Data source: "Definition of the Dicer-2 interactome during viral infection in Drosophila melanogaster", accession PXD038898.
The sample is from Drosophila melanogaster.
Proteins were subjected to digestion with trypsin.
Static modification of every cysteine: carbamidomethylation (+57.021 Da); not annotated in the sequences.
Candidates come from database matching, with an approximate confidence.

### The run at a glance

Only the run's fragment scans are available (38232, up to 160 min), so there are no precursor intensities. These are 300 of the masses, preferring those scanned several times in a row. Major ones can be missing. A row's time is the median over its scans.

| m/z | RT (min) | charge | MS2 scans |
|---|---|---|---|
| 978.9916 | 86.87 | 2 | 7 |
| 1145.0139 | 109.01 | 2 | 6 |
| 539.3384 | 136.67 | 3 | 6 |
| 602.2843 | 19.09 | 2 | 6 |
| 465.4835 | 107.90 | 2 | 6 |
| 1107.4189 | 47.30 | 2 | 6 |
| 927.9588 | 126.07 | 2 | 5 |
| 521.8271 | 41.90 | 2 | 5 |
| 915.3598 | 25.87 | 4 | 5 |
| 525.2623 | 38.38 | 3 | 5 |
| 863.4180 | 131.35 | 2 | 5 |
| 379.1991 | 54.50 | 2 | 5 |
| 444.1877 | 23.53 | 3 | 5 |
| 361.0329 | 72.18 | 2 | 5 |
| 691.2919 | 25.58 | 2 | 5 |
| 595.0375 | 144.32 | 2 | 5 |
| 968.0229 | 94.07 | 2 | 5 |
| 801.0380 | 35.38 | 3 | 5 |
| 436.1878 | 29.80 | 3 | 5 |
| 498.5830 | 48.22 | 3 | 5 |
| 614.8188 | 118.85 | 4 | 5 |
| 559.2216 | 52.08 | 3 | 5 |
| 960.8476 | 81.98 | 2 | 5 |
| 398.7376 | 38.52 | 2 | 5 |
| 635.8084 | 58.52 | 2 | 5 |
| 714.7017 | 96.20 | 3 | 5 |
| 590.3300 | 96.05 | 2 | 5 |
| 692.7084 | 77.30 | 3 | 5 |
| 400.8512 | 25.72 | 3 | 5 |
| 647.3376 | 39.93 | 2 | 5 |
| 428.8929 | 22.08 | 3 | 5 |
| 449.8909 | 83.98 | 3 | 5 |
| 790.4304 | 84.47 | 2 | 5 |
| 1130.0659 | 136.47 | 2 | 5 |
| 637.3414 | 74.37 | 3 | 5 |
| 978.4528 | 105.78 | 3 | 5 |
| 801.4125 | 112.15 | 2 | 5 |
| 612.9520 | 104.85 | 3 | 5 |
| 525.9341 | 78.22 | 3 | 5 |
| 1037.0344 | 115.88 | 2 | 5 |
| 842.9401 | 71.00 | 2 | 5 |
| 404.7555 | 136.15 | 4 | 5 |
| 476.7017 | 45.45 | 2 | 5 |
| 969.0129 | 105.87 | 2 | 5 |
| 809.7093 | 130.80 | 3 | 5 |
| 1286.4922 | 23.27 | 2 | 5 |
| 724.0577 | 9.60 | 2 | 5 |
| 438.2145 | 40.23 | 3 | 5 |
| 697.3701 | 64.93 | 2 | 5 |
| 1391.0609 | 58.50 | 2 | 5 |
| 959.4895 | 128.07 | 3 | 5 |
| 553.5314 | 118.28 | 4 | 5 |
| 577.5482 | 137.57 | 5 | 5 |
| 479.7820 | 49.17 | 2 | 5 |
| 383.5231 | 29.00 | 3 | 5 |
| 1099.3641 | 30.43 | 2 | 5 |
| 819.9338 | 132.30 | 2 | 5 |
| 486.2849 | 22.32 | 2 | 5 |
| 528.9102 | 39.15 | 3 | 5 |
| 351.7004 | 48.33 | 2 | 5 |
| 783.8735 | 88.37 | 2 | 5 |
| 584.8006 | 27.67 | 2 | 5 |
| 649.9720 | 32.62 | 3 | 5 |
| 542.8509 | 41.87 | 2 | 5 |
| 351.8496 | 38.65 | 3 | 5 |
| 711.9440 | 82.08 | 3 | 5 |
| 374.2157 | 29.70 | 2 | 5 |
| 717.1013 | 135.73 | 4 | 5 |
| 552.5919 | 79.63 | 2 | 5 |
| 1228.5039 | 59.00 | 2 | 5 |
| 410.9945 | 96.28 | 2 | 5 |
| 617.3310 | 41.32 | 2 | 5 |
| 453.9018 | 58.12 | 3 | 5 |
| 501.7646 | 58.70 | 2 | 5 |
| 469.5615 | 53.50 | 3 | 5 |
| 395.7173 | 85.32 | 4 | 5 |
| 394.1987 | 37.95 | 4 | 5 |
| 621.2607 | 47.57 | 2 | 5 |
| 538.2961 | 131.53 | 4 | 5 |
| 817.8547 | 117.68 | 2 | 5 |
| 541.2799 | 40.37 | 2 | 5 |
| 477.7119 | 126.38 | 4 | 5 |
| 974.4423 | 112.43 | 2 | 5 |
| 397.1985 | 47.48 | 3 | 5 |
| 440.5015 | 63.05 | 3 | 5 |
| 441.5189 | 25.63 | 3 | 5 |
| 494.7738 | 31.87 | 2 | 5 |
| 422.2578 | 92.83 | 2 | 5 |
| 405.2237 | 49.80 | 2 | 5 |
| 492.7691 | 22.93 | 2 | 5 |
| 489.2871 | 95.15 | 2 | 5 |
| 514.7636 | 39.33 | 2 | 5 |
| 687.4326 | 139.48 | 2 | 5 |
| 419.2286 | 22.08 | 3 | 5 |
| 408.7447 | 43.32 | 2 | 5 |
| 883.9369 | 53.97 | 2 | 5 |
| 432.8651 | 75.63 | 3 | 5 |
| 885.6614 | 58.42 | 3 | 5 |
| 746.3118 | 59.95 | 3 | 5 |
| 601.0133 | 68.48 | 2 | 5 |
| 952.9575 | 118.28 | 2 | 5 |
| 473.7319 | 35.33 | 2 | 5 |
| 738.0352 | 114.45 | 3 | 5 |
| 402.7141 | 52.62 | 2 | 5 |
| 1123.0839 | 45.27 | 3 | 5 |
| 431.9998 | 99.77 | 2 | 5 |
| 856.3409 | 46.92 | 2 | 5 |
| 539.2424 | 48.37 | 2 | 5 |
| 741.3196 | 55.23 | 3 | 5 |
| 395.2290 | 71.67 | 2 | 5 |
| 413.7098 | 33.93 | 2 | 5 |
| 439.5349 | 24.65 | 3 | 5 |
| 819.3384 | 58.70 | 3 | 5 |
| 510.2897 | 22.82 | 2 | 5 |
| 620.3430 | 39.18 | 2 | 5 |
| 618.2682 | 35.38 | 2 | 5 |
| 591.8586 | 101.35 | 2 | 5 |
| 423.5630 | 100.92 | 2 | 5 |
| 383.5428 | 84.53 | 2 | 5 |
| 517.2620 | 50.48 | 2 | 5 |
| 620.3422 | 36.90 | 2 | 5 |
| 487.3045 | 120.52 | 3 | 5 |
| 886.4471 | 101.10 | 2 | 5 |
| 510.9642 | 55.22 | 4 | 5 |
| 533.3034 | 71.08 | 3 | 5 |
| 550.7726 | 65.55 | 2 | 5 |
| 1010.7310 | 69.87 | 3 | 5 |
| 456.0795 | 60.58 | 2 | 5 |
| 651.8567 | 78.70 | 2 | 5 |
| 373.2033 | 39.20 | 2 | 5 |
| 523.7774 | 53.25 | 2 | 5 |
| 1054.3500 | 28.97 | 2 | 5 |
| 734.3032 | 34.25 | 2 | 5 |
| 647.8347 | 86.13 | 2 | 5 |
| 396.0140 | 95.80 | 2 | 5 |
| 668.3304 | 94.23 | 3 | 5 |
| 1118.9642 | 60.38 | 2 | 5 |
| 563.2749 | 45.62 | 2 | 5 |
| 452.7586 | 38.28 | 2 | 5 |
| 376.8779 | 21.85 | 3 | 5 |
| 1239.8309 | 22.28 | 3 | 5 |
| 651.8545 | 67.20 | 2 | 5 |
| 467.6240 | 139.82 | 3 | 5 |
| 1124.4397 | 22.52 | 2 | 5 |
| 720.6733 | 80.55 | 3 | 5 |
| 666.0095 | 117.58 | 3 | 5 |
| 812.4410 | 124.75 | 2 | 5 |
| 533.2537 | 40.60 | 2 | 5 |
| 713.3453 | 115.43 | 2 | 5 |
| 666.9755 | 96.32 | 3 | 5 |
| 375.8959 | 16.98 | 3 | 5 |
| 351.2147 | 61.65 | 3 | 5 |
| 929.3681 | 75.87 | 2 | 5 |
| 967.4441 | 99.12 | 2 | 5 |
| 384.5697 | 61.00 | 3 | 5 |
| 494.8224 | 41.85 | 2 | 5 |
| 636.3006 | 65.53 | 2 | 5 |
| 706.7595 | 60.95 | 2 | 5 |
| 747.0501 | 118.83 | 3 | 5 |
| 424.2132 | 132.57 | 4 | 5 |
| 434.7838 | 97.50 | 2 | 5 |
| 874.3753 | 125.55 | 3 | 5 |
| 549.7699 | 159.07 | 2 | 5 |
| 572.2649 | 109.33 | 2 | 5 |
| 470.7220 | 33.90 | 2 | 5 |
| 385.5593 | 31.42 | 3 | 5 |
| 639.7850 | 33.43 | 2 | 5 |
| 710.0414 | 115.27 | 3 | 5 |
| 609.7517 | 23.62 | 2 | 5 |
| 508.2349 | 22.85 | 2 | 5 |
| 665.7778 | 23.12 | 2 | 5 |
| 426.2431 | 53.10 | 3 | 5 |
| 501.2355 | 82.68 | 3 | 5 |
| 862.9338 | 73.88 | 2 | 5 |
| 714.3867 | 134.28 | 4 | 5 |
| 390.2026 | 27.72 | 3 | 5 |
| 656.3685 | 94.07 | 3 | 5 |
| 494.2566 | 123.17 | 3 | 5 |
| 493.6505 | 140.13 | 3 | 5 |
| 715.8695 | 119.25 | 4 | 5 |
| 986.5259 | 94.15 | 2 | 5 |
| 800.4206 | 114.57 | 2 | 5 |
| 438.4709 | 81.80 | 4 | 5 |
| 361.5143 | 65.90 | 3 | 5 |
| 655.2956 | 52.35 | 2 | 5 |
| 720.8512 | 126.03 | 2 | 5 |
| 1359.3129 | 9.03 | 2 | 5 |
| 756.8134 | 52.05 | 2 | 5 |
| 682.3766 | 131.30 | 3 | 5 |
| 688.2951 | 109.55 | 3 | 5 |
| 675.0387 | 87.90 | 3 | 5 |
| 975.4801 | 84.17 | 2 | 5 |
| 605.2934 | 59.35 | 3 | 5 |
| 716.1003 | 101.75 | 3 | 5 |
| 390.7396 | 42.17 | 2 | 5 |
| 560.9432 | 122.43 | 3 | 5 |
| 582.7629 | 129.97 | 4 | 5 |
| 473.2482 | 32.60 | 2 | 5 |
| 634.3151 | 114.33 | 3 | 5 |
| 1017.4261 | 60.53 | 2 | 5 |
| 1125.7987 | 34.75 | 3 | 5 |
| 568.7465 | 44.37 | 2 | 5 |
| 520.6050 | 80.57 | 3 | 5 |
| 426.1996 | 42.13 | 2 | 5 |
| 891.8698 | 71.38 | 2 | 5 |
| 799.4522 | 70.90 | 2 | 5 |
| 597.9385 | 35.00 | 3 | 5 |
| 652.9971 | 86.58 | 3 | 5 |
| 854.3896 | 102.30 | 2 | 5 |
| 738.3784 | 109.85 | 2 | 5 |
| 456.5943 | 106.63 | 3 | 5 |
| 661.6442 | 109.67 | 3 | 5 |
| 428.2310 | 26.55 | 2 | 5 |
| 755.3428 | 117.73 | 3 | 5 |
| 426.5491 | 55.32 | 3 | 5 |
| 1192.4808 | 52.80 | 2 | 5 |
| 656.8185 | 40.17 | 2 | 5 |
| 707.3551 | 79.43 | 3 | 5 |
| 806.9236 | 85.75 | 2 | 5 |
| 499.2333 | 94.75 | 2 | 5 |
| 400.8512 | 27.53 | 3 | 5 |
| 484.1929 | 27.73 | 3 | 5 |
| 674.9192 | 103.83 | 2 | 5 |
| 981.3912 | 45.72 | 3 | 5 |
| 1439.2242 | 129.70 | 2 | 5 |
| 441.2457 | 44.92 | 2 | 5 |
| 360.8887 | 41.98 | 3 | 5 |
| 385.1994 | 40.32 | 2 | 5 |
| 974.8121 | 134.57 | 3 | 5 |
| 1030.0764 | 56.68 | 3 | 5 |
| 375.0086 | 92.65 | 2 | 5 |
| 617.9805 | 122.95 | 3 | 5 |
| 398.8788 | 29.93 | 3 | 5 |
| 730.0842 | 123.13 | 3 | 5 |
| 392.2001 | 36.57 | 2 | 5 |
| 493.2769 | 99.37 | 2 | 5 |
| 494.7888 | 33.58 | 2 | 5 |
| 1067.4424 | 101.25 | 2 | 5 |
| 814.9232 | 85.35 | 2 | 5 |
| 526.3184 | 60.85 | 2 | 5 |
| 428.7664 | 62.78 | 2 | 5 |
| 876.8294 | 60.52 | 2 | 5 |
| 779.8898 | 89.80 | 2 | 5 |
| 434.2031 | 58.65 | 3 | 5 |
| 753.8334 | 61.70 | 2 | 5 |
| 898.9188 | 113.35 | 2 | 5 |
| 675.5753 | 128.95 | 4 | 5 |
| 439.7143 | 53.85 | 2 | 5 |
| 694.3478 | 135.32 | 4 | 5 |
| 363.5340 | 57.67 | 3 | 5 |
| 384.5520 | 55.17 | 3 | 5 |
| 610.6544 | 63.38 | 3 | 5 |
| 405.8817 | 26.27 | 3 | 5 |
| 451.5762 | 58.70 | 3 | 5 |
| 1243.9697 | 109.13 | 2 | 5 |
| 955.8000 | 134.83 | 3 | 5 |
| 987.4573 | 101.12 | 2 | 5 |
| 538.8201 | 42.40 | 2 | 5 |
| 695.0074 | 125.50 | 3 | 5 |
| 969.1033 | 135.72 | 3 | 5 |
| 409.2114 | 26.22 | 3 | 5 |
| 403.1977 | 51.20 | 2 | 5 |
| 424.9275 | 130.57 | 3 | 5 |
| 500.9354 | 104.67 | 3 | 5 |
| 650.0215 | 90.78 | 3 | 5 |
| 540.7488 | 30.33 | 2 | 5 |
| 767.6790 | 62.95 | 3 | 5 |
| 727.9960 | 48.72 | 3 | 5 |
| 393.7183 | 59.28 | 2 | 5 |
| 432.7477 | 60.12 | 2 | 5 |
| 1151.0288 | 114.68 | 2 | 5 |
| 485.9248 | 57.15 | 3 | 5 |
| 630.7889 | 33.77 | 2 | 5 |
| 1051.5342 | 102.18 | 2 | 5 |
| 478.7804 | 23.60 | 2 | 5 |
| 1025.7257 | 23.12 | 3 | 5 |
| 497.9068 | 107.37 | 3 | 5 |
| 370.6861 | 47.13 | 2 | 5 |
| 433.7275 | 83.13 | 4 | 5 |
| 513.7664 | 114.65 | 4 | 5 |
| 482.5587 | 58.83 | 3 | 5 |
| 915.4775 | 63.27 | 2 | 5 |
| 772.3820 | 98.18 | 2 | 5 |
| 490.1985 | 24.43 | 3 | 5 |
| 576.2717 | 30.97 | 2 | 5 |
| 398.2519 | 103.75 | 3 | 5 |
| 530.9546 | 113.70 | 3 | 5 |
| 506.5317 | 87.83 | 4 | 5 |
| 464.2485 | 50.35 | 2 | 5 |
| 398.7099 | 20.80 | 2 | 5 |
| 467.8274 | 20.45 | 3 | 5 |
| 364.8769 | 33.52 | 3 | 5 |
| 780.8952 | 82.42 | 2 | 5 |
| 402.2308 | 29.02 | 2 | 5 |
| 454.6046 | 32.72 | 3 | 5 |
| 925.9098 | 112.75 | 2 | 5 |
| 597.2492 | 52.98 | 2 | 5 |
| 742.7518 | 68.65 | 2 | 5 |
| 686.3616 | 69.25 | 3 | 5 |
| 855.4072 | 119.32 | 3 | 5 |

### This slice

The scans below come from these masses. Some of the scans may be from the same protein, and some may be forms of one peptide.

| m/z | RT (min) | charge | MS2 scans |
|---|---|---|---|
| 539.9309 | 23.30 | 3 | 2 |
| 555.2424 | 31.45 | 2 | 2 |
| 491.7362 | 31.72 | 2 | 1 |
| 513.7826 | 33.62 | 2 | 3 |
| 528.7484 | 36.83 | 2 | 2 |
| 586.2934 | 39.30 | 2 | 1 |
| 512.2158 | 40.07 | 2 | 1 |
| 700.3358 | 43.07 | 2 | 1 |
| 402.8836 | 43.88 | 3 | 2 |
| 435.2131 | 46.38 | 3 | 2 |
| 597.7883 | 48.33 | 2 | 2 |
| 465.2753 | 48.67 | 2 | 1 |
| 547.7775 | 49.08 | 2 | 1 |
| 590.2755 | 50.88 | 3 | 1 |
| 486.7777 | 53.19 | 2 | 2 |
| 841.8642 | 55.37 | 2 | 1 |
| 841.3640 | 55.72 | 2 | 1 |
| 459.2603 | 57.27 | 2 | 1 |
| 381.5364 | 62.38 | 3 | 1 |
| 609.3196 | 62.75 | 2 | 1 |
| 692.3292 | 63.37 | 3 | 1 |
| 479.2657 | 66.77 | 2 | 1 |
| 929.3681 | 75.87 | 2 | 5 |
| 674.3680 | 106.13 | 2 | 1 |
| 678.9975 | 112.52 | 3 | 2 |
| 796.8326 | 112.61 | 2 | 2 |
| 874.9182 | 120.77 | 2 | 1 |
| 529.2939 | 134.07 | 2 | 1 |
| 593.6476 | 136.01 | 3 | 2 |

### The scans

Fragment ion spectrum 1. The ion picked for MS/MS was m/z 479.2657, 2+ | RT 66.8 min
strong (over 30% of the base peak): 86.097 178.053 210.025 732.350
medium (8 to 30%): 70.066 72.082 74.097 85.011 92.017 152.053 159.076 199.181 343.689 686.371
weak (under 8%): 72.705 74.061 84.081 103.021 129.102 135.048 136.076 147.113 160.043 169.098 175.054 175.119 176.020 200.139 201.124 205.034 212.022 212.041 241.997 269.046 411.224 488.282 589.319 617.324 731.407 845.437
Proposed sequence: TGLPALEEK [99%]
Labelled peaks: 70.066 (imm. P); 74.061 (a1); 84.081 (imm. K-NH3); 86.097 (imm. L/I); 129.102 (y1-H2O); 147.113 (y1); 159.076 (b2); 343.689 (y6^2); 411.224 (internal PALE); 589.319 (y5); 686.371 (y6)

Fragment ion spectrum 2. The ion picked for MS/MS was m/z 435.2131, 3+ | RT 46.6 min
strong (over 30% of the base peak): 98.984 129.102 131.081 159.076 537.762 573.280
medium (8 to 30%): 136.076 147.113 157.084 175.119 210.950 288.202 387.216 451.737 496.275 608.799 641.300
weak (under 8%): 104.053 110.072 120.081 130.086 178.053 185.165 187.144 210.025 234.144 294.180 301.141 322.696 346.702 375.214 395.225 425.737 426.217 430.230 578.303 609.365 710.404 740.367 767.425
Proposed sequence: SAAGDEERELAR [99%]
Labelled peaks: 131.081 (a2); 159.076 (b2); 175.119 (y1); 322.696 (y5^2); 387.216 (y6^2); 451.737 (y7^2); 537.762 (y9^2); 573.280 (y10^2); 608.799 (y11^2)

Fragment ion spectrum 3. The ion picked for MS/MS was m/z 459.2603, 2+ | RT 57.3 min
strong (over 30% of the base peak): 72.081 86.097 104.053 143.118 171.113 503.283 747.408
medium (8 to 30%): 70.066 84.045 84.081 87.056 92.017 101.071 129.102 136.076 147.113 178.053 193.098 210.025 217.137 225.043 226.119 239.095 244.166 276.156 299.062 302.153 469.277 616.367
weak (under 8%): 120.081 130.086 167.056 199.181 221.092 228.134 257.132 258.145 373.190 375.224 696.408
Proposed sequence: AVMIGAVEK [99%]
Labelled peaks: 72.081 (imm. V); 84.045 (imm. E-H2O); 84.081 (imm. K-NH3); 86.097 (imm. L/I); 104.053 (imm. M); 129.102 (y1-H2O); 130.086 (y1-NH3); 143.118 (a2); 147.113 (y1); 171.113 (b2); 228.134 (internal GAV); 258.145 (y2-H2O); 276.156 (y2); 302.153 (b3); 373.190 (internal MIGA); 375.224 (y3); 503.283 (y5); 616.367 (y6); 747.408 (y7)

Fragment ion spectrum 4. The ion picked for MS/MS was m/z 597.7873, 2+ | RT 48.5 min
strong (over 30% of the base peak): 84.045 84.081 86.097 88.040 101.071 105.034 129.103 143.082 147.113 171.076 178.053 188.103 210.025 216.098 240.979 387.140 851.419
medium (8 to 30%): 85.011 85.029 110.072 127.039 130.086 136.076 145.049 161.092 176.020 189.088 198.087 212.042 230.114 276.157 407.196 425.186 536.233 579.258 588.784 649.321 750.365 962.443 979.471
Proposed sequence: NTQTTLEMEK [99%]
Labelled peaks: 84.045 (imm. E-H2O); 84.081 (imm. K-NH3); 86.097 (imm. L/I); 101.071 (imm. Q); 129.103 (y1-H2O); 130.086 (y1-NH3); 147.113 (y1); 188.103 (a2); 198.087 (b2-H2O); 216.098 (b2); 276.157 (y2); 407.196 (y3); 536.233 (y4); 588.784 (p-H2O^2); 649.321 (y5); 750.365 (y6); 851.419 (y7); 962.443 (y8-NH3); 979.471 (y8)

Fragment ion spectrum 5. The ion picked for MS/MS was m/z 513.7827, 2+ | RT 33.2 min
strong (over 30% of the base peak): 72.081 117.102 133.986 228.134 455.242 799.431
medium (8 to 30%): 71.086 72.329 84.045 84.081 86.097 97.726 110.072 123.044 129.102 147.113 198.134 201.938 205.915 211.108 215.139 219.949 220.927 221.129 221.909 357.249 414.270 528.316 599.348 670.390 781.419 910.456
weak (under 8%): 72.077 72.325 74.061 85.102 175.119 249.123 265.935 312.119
Proposed sequence: VQEAANGPLK [99%]
Labelled peaks: 72.081 (imm. V); 84.045 (imm. E-H2O); 84.081 (imm. K-NH3); 86.097 (imm. L/I); 129.102 (y1-H2O); 147.113 (y1); 211.108 (b2-NH3); 228.134 (b2); 357.249 (y3); 414.270 (y4); 455.242 (y9-H2O^2); 528.316 (y5); 599.348 (y6); 670.390 (y7); 781.419 (y8-H2O); 799.431 (y8); 910.456 (y9-NH3)

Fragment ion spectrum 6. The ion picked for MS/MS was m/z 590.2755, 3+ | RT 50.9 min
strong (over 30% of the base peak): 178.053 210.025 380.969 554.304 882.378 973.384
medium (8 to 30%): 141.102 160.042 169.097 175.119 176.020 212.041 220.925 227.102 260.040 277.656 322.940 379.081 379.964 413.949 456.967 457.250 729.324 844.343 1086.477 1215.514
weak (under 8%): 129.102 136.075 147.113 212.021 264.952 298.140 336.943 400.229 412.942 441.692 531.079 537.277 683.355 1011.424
Proposed sequence: VRNEDDDELEPGPQR [99%]
Labelled peaks: 175.119 (y1); 277.656 (y5^2); 400.229 (y3); 457.250 (y4); 537.277 (y5-NH3); 554.304 (y5); 683.355 (y6); 729.324 (b6); 844.343 (b7); 973.384 (b8); 1086.477 (b9); 1215.514 (b10)

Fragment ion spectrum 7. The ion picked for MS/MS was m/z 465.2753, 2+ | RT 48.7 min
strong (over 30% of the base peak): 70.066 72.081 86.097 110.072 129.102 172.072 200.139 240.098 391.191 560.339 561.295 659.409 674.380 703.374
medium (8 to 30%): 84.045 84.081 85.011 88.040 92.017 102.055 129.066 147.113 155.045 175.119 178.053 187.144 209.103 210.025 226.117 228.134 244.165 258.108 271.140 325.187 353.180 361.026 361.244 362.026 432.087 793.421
Proposed sequence: GNVVAQTLK [99%]
Labelled peaks: 72.081 (imm. V); 84.045 (imm. Q-NH3); 84.081 (imm. K-NH3); 86.097 (imm. L/I); 129.102 (y1-H2O); 147.113 (y1); 155.045 (b2-NH3); 172.072 (b2); 271.140 (b3); 353.180 (b4-NH3); 361.244 (y3); 560.339 (y5); 659.409 (y6)

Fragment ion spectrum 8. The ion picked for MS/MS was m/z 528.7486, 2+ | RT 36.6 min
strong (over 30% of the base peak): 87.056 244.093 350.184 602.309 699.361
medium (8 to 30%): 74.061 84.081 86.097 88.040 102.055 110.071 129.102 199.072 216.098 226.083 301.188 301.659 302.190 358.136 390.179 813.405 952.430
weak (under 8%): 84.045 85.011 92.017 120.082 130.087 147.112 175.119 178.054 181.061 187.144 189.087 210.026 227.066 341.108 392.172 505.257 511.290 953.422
Proposed sequence: NENPPLCGR [99%]
Labelled peaks: 84.045 (imm. E-H2O); 86.097 (imm. L/I); 87.056 (a1); 102.055 (imm. E); 175.119 (y1); 216.098 (a2); 226.083 (b2-H2O); 227.066 (b2-NH3); 244.093 (b2); 301.659 (y5^2); 341.108 (b3-NH3); 350.184 (y6^2); 358.136 (b3); 392.172 (y3); 505.257 (y4); 602.309 (y5); 699.361 (y6); 813.405 (y7)

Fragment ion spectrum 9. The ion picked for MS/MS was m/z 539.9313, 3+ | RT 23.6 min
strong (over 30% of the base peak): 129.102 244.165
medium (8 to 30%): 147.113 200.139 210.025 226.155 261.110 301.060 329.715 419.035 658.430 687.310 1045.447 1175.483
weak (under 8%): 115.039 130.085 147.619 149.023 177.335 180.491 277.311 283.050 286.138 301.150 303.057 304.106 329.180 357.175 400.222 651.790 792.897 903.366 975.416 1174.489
Proposed sequence: AKEAAESEDAAKGDPK with an M+1 precursor [90%]
Labelled peaks: 129.102 (y1-H2O); 130.085 (y1-NH3); 147.113 (y1); 200.139 (b2); 226.155 (y2-H2O); 244.165 (y2); 301.150 (internal KGD); 329.180 (b3); 400.222 (b4); 687.310 (b14^2)

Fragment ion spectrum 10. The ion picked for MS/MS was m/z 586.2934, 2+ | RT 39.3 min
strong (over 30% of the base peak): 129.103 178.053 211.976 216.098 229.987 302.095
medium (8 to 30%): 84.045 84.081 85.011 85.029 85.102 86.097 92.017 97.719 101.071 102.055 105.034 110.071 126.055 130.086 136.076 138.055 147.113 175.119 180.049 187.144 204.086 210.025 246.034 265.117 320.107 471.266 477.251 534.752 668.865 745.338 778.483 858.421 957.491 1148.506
Proposed sequence: not identified

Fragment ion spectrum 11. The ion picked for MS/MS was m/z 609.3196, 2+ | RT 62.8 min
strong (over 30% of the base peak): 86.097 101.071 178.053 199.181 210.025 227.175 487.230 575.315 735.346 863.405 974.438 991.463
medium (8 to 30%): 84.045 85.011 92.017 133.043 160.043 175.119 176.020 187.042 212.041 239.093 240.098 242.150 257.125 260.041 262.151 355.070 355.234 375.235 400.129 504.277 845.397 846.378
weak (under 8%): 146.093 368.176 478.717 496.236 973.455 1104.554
Proposed sequence: LLQQCAELSR [99%]
Labelled peaks: 84.045 (imm. E-H2O); 86.097 (imm. L/I); 101.071 (imm. Q); 133.043 (imm. C(cam)); 175.119 (y1); 199.181 (a2); 227.175 (b2); 242.150 (internal LQ); 257.125 (internal QQ); 262.151 (y2); 355.234 (b3); 368.176 (y6^2); 375.235 (y3); 487.230 (y8-H2O^2); 496.236 (y8^2); 504.277 (y4); 575.315 (y5); 735.346 (y6); 845.397 (y7-H2O); 846.378 (y7-NH3); 863.405 (y7); 973.455 (y8-H2O); 974.438 (y8-NH3); 991.463 (y8); 1104.554 (y9)

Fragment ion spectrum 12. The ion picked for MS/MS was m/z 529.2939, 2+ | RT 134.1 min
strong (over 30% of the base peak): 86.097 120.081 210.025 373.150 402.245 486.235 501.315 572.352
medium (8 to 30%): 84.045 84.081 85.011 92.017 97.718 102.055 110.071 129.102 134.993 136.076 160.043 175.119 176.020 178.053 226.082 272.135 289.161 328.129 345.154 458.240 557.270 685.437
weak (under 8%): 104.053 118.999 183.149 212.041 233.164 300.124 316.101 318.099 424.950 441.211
Proposed sequence: [Gln->pyro-Glu]-QNFLAVLNR [99%]
Labelled peaks: 84.045 (a1); 86.097 (imm. L/I); 120.081 (imm. F); 175.119 (y1); 226.082 (b2); 272.135 (y2-NH3); 289.161 (y2); 345.154 (a3); 373.150 (b3); 402.245 (y3); 458.240 (a4); 486.235 (b4); 501.315 (y4); 557.270 (b5); 572.352 (y5); 685.437 (y6)

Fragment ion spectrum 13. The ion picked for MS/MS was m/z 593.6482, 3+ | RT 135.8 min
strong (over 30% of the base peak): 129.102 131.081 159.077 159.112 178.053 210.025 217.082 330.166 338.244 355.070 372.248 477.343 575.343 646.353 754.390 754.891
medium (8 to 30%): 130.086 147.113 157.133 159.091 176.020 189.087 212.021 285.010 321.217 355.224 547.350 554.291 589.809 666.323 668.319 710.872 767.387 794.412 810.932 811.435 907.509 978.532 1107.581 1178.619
Proposed sequence: SALSELAEALKNYNQK [99%]
Labelled peaks: 129.102 (y1-H2O); 130.086 (y1-NH3); 131.081 (a2); 147.113 (y1); 159.077 (b2); 330.166 (internal LSE); 554.291 (y9^2); 589.809 (y10^2); 646.353 (y11^2); 666.323 (y5); 710.872 (y12^2); 754.390 (y13^2); 754.891 (y13^2+i); 794.412 (y6); 810.932 (y14^2); 811.435 (y14^2+i); 907.509 (y7); 978.532 (y8); 1107.581 (y9); 1178.619 (y10)

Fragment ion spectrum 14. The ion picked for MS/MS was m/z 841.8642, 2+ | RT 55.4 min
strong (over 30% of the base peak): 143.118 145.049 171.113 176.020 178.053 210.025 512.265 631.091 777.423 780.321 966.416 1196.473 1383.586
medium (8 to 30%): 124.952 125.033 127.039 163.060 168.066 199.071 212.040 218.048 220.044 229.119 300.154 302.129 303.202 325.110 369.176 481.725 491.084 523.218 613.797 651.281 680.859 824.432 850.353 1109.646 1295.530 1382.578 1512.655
Proposed sequence: AVESVDDSVEQCDTK with an M+1 precursor [99%]
Labelled peaks: 143.118 (a2); 171.113 (b2); 229.119 (internal VE); 300.154 (b3); 369.176 (b4-H2O); 523.218 (y4); 651.281 (y5); 780.321 (y6); 966.416 (y8); 1196.473 (y10); 1295.530 (y11); 1382.578 (y12); 1383.586 (y12+i)

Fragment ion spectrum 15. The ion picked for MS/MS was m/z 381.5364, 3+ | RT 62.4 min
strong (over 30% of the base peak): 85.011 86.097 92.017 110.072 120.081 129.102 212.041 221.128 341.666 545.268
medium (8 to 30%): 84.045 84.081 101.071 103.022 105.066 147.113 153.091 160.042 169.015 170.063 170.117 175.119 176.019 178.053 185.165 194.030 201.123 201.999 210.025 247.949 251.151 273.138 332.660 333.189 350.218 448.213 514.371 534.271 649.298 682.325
Proposed sequence: TFVIHPDTGR [98%]
Labelled peaks: 86.097 (imm. L/I); 110.072 (imm. H); 120.081 (imm. F); 175.119 (y1); 221.128 (a2); 251.151 (internal IH); 273.138 (y5^2); 332.660 (y6-H2O^2); 333.189 (y3); 341.666 (y6^2); 350.218 (internal VIH); 448.213 (y4); 545.268 (y5); 682.325 (y6)

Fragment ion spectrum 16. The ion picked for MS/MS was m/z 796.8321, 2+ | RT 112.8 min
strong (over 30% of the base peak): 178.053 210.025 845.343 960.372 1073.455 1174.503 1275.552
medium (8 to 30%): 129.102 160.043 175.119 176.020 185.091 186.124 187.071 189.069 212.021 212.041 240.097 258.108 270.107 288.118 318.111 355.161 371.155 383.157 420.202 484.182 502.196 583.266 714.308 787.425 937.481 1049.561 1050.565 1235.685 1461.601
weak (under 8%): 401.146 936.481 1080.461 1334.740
Proposed sequence: MGETTIDMMYGGMR [99%]
Labelled peaks: 175.119 (y1); 187.071 (internal GE); 189.069 (b2); 270.107 (internal GET-H2O); 288.118 (internal GET); 318.111 (b3); 401.146 (b4-H2O); 420.202 (y4); 502.196 (b5-H2O); 583.266 (y5); 714.308 (y6); 845.343 (y7); 960.372 (y8); 1073.455 (y9); 1174.503 (y10); 1275.552 (y11); 1461.601 (y13)

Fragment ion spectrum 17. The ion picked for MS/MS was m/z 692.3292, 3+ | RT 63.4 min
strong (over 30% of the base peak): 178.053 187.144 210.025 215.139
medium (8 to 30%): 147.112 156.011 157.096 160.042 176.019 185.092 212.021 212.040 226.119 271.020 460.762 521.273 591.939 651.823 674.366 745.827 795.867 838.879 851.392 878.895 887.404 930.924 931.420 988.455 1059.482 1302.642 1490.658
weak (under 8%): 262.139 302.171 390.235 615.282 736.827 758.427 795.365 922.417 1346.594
Proposed sequence: TLSPSVGSGETAHSNEMSGVK [99%]
Labelled peaks: 147.112 (y1); 157.096 (internal VG); 185.092 (internal SP); 187.144 (a2); 215.139 (b2); 302.171 (b3); 390.235 (y4); 521.273 (y5); 591.939 (y18^3); 736.827 (y15-H2O^2); 745.827 (y15^2); 795.365 (y16^2); 795.867 (y16^2+i); 838.879 (y17^2); 851.392 (y8); 878.895 (y18-NH3^2); 887.404 (y18^2); 922.417 (y19-NH3^2); 930.924 (y19^2); 931.420 (y19^2+i); 988.455 (y9); 1059.482 (y10); 1346.594 (y13); 1490.658 (y15)

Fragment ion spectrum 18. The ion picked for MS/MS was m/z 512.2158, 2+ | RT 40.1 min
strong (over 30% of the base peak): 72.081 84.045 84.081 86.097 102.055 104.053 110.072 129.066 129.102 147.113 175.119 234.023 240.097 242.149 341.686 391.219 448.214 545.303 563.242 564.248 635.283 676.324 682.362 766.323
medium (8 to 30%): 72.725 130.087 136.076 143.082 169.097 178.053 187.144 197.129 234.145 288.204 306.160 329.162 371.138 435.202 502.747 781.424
Proposed sequence: EQMAEEMR [99%]
Labelled peaks: 84.045 (imm. E-H2O); 102.055 (a1); 104.053 (imm. M); 175.119 (y1); 240.097 (b2-H2O); 306.160 (y2); 371.138 (b3-H2O); 435.202 (y3); 564.248 (y4); 635.283 (y5); 766.323 (y6)

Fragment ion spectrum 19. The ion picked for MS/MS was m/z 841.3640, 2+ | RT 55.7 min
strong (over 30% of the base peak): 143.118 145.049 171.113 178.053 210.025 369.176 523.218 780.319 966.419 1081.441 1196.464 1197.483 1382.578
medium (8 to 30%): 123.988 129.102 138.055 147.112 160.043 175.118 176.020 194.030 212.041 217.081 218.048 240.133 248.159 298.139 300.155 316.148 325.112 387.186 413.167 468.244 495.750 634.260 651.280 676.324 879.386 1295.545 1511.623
Proposed sequence: AVESVDDSVEQCDTK [99%]
Labelled peaks: 129.102 (y1-H2O); 143.118 (a2); 147.112 (y1); 171.113 (b2); 217.081 (internal ES); 248.159 (y2); 298.139 (internal VES-H2O); 300.155 (b3); 316.148 (internal VES); 369.176 (b4-H2O); 387.186 (b4); 468.244 (b5-H2O); 523.218 (y4); 634.260 (y5-NH3); 651.280 (y5); 780.319 (y6); 879.386 (y7); 966.419 (y8); 1081.441 (y9); 1196.464 (y10); 1295.545 (y11); 1382.578 (y12); 1511.623 (y13)

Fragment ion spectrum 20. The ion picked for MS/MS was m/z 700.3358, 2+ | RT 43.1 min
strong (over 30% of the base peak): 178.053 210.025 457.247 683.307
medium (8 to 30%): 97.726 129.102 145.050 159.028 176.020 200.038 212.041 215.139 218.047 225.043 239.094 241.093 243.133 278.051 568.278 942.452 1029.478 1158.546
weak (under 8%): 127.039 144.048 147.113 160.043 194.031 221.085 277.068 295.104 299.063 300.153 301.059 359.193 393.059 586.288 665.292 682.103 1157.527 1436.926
Proposed sequence: LEGASPATEGGAPDK [80%]
Labelled peaks: 129.102 (y1-H2O); 147.113 (y1); 215.139 (a2); 243.133 (b2); 300.153 (b3); 359.193 (y3); 942.452 (y10); 1029.478 (y11); 1157.527 (y13)

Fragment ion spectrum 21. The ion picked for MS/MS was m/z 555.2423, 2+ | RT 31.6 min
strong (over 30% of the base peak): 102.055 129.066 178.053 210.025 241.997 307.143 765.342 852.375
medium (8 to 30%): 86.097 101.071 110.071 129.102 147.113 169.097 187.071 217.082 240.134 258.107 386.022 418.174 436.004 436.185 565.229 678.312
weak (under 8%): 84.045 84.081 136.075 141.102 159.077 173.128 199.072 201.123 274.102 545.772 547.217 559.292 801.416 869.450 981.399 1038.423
Proposed sequence: AGESSLEECK [99%]
Labelled peaks: 84.045 (imm. E-H2O); 84.081 (imm. K-NH3); 86.097 (imm. L/I); 101.071 (a2); 102.055 (imm. E); 129.066 (b2); 129.102 (y1-H2O); 147.113 (y1); 258.107 (b3); 274.102 (internal GES); 307.143 (y2); 418.174 (y3-H2O); 436.185 (y3); 547.217 (y4-H2O); 565.229 (y4); 678.312 (y5); 765.342 (y6); 852.375 (y7)

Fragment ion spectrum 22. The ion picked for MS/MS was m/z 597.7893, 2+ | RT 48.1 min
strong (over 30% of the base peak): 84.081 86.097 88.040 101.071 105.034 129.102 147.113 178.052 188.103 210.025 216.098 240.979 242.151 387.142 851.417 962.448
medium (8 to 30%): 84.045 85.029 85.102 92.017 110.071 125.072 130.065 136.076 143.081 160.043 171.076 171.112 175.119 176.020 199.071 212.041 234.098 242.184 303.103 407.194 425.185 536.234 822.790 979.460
Same precursor as scan 4 and at about the same time. Shared peaks include scan 4's b2, y1, y3, y4, y7 and y8.
Proposed sequence: NTQTTLEMEK [98%]
Labelled peaks: 84.045 (imm. E-H2O); 84.081 (imm. K-NH3); 86.097 (imm. L/I); 101.071 (imm. Q); 129.102 (y1-H2O); 147.113 (y1); 188.103 (a2); 199.071 (b2-NH3); 216.098 (b2); 407.194 (y3); 536.234 (y4); 851.417 (y7); 962.448 (y8-NH3); 979.460 (y8)

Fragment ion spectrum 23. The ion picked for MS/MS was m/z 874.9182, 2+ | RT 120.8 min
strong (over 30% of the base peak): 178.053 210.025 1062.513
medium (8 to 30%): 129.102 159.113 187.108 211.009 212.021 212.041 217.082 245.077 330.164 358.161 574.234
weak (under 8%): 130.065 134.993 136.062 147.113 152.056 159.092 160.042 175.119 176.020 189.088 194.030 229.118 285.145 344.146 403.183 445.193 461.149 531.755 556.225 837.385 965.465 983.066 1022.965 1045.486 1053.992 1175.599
Proposed sequence: TDIDEIPGALCGFQGR [90%]
Labelled peaks: 175.119 (y1); 189.088 (a2); 217.082 (b2); 330.164 (b3); 344.146 (internal DID); 358.161 (internal IDE); 445.193 (b4); 531.755 (y10^2); 556.225 (b5-H2O); 574.234 (b5); 965.465 (y9); 1045.486 (y10-NH3); 1062.513 (y10); 1175.599 (y11)

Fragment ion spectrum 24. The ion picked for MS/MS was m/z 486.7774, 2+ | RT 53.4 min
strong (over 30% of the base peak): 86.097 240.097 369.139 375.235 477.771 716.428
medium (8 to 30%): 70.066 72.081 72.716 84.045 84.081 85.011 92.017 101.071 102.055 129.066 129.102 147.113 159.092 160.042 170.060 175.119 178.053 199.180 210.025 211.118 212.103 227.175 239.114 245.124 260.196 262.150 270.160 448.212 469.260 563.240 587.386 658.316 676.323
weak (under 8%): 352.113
Proposed sequence: QQEVLLSR [99%]
Labelled peaks: 72.081 (imm. V); 84.045 (imm. E-H2O); 86.097 (imm. L/I); 101.071 (a1); 102.055 (imm. E); 175.119 (y1); 199.180 (internal LL-CO); 227.175 (internal LL); 239.114 (b2-H2O); 240.097 (b2-NH3); 245.124 (y2-NH3); 262.150 (y2); 369.139 (b3-NH3); 375.235 (y3); 477.771 (p-H2O^2); 587.386 (y5); 716.428 (y6)

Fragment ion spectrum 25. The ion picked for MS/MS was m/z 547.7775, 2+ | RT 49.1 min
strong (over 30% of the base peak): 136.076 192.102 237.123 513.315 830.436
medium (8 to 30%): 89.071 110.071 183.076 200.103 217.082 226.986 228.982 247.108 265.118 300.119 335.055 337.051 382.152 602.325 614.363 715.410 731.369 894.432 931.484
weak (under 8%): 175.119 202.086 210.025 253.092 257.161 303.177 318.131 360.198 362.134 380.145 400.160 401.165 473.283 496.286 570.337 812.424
Proposed sequence: YTDTTPIAGR [99%]
Labelled peaks: 136.076 (imm. Y); 175.119 (y1); 217.082 (internal TD); 237.123 (a2); 247.108 (b2-H2O); 257.161 (y5^2); 265.118 (b2); 300.119 (internal TDT-H2O); 303.177 (y3); 318.131 (internal TDT); 362.134 (b3-H2O); 380.145 (b3); 496.286 (y5-NH3); 513.315 (y5); 614.363 (y6); 715.410 (y7); 812.424 (y8-H2O); 830.436 (y8); 931.484 (y9)

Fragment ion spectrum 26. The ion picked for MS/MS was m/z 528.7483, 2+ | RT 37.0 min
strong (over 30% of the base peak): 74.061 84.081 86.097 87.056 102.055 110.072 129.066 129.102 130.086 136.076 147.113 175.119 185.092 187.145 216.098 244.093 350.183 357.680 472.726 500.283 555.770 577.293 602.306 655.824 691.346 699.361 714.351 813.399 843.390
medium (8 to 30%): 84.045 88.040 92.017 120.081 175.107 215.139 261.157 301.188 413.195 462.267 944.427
Same precursor as scan 8 and at about the same time. Shared peaks include scan 8's b2, y1, y5, y6, y6^2 and y7.
Proposed sequence: NENPPLCGR [99%]
Labelled peaks: 84.045 (imm. E-H2O); 86.097 (imm. L/I); 87.056 (a1); 102.055 (imm. E); 175.119 (y1); 216.098 (a2); 244.093 (b2); 350.183 (y6^2); 602.306 (y5); 699.361 (y6); 813.399 (y7)
Another precursor seems to contribute: ITEHDLSSR/2 at m/z 529.27, with 215.139 (b2); 462.267 (y4); 577.293 (y5); 714.351 (y6); 843.390 (y7)

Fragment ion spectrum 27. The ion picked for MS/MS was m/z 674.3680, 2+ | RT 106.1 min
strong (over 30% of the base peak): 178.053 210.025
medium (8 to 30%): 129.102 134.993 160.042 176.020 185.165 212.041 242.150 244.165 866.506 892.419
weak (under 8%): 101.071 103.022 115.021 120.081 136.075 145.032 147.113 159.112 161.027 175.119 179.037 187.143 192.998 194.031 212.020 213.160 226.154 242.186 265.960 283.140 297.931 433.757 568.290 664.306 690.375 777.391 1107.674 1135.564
Proposed sequence: IVPGQYFAIDPK [90%]
Labelled peaks: 101.071 (imm. Q); 120.081 (imm. F); 129.102 (y1-H2O); 136.075 (imm. Y); 147.113 (y1); 185.165 (a2); 213.160 (b2); 226.154 (y2-H2O); 244.165 (y2); 568.290 (y10^2); 690.375 (y6); 1135.564 (y10)

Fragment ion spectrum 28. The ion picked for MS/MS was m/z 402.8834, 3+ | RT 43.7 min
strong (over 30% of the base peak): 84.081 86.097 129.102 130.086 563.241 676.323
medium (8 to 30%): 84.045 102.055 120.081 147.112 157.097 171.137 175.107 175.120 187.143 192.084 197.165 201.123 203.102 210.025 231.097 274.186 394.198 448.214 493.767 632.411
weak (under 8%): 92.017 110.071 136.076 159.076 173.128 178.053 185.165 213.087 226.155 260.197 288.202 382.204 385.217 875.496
Proposed sequence: TTEENPKFIK [99%]
Labelled peaks: 84.045 (imm. E-H2O); 84.081 (imm. K-NH3); 86.097 (imm. L/I); 102.055 (imm. E); 120.081 (imm. F); 129.102 (y1-H2O); 130.086 (y1-NH3); 147.112 (y1); 175.107 (a2); 203.102 (b2); 260.197 (y2); 493.767 (y8-H2O^2); 632.411 (y5); 875.496 (y7)

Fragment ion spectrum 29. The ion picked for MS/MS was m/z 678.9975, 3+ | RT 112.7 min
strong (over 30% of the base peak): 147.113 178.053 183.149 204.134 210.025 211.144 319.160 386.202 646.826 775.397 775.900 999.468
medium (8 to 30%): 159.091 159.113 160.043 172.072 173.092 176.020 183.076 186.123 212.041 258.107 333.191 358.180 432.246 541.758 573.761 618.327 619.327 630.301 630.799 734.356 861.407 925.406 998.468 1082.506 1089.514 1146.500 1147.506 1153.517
Proposed sequence: EAGNNPSEEQLKEYIWK [90%]
Labelled peaks: 147.113 (y1); 159.091 (imm. W); 173.092 (a2); 183.076 (b2-H2O); 258.107 (b3); 333.191 (y2); 775.397 (y12^2); 775.900 (y12^2+i)

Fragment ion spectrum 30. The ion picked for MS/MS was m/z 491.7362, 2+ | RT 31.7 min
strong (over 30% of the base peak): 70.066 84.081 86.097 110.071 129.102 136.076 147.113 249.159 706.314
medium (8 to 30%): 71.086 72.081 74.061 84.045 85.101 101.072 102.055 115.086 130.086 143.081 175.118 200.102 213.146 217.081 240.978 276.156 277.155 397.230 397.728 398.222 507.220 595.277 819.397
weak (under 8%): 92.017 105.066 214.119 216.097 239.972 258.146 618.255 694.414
Proposed sequence: YLAQACEK [99%]
Labelled peaks: 84.045 (imm. E-H2O); 84.081 (imm. K-NH3); 86.097 (imm. L/I); 101.072 (imm. Q); 102.055 (imm. E); 129.102 (y1-H2O); 130.086 (y1-NH3); 136.076 (imm. Y); 147.113 (y1); 200.102 (internal AQ); 249.159 (a2); 258.146 (y2-H2O); 276.156 (y2); 277.155 (b2); 507.220 (y4); 618.255 (y5-NH3); 706.314 (y6); 819.397 (y7)

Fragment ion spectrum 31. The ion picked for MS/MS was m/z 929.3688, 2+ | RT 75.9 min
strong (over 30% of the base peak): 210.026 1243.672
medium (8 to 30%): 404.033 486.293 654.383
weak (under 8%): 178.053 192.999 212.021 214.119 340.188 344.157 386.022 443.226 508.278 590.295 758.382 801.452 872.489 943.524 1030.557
Proposed sequence: unidentified

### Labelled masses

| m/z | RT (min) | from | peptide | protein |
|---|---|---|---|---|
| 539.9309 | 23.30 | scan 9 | AKEAAESEDAAKGDPK with an M+1 precursor | RpL13 |
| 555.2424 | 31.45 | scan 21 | AGESSLEECK | RpL13 |
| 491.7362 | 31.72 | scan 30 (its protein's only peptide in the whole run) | YLAQACEK | PCID2 (rests on one peptide) |
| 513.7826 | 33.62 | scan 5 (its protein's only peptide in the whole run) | VQEAANGPLK | Gapdh2 (rests on one peptide) |
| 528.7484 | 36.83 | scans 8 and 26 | NENPPLCGR | Sf3b3 |
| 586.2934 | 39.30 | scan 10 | unknown | - |
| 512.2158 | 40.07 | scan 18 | EQMAEEMR | Sf3b3 |
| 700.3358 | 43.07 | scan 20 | LEGASPATEGGAPDK (uncertain) | ear, if the peptide is right |
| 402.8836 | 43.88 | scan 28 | TTEENPKFIK | eEF1alpha1 |
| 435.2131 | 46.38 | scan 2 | SAAGDEERELAR | Sf3b3 |
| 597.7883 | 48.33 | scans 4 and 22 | NTQTTLEMEK | Sec3 |
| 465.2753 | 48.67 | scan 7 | GNVVAQTLK | AIMP1 |
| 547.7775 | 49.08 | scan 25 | YTDTTPIAGR | sta |
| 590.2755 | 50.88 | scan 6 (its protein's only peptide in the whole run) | VRNEDDDELEPGPQR | tsu (rests on one peptide) |
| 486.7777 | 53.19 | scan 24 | QQEVLLSR | Sf3b3 |
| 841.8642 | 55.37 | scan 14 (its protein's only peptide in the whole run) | AVESVDDSVEQCDTK with an M+1 precursor | G patch domain-containing protein 4 (Q9V9Z8) (rests on one peptide) |
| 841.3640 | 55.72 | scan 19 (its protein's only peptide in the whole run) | AVESVDDSVEQCDTK | G patch domain-containing protein 4 (Q9V9Z8) (rests on one peptide) |
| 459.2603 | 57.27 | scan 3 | AVMIGAVEK | Sf3b3 |
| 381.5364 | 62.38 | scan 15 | TFVIHPDTGR | Sf3b3 |
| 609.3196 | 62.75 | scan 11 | LLQQCAELSR | RH61722p (Q9W4V3) |
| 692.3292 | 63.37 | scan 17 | TLSPSVGSGETAHSNEMSGVK | ear |
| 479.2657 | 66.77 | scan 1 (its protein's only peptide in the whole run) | TGLPALEEK | Spn42Da (rests on one peptide) |
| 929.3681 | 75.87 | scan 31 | unknown | - |
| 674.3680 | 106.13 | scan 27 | IVPGQYFAIDPK | Sf3b3 |
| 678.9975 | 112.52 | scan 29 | EAGNNPSEEQLKEYIWK | Cs1 |
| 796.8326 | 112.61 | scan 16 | MGETTIDMMYGGMR | Cs1 |
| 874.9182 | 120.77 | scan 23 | TDIDEIPGALCGFQGR | Sf3b3 |
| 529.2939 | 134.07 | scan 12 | [Gln->pyro-Glu]-QNFLAVLNR | Sec3 |
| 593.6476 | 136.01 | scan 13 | SALSELAEALKNYNQK | RH61722p (Q9W4V3) |

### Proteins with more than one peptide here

- Scans 2, 3, 8, 15, 18, 23, 24, 26 and 27: 8 peptides of Splicing factor 3B subunit 3 (Sf3b3, Q9W0M7). These scans cover residues 27-34, 115-126, 129-137, 796-805, 826-845, 953-968 and 1160-1168 of its 1227 residues.
- Scans 4, 12 and 22: 2 peptides of Exocyst complex component 1 (Sec3, Q9VVG4). These scans cover residues 115-123 and 535-544 of its 889 residues.
- Scans 9 and 21: 2 peptides of Large ribosomal subunit protein eL13 (RpL13, P41126). These scans cover residues 135-144 and 199-214 of its 218 residues.
- Scans 11 and 13: 2 peptides of RH61722p (Dmel\CG14419, Q9W4V3). These scans cover residues 119-128 and 177-192 of its 195 residues.
- Scans 16 and 29: 2 peptides of Probable citrate synthase, mitochondrial (Cs1, Q9W401). These scans cover residues 61-74 and 319-335 of its 464 residues.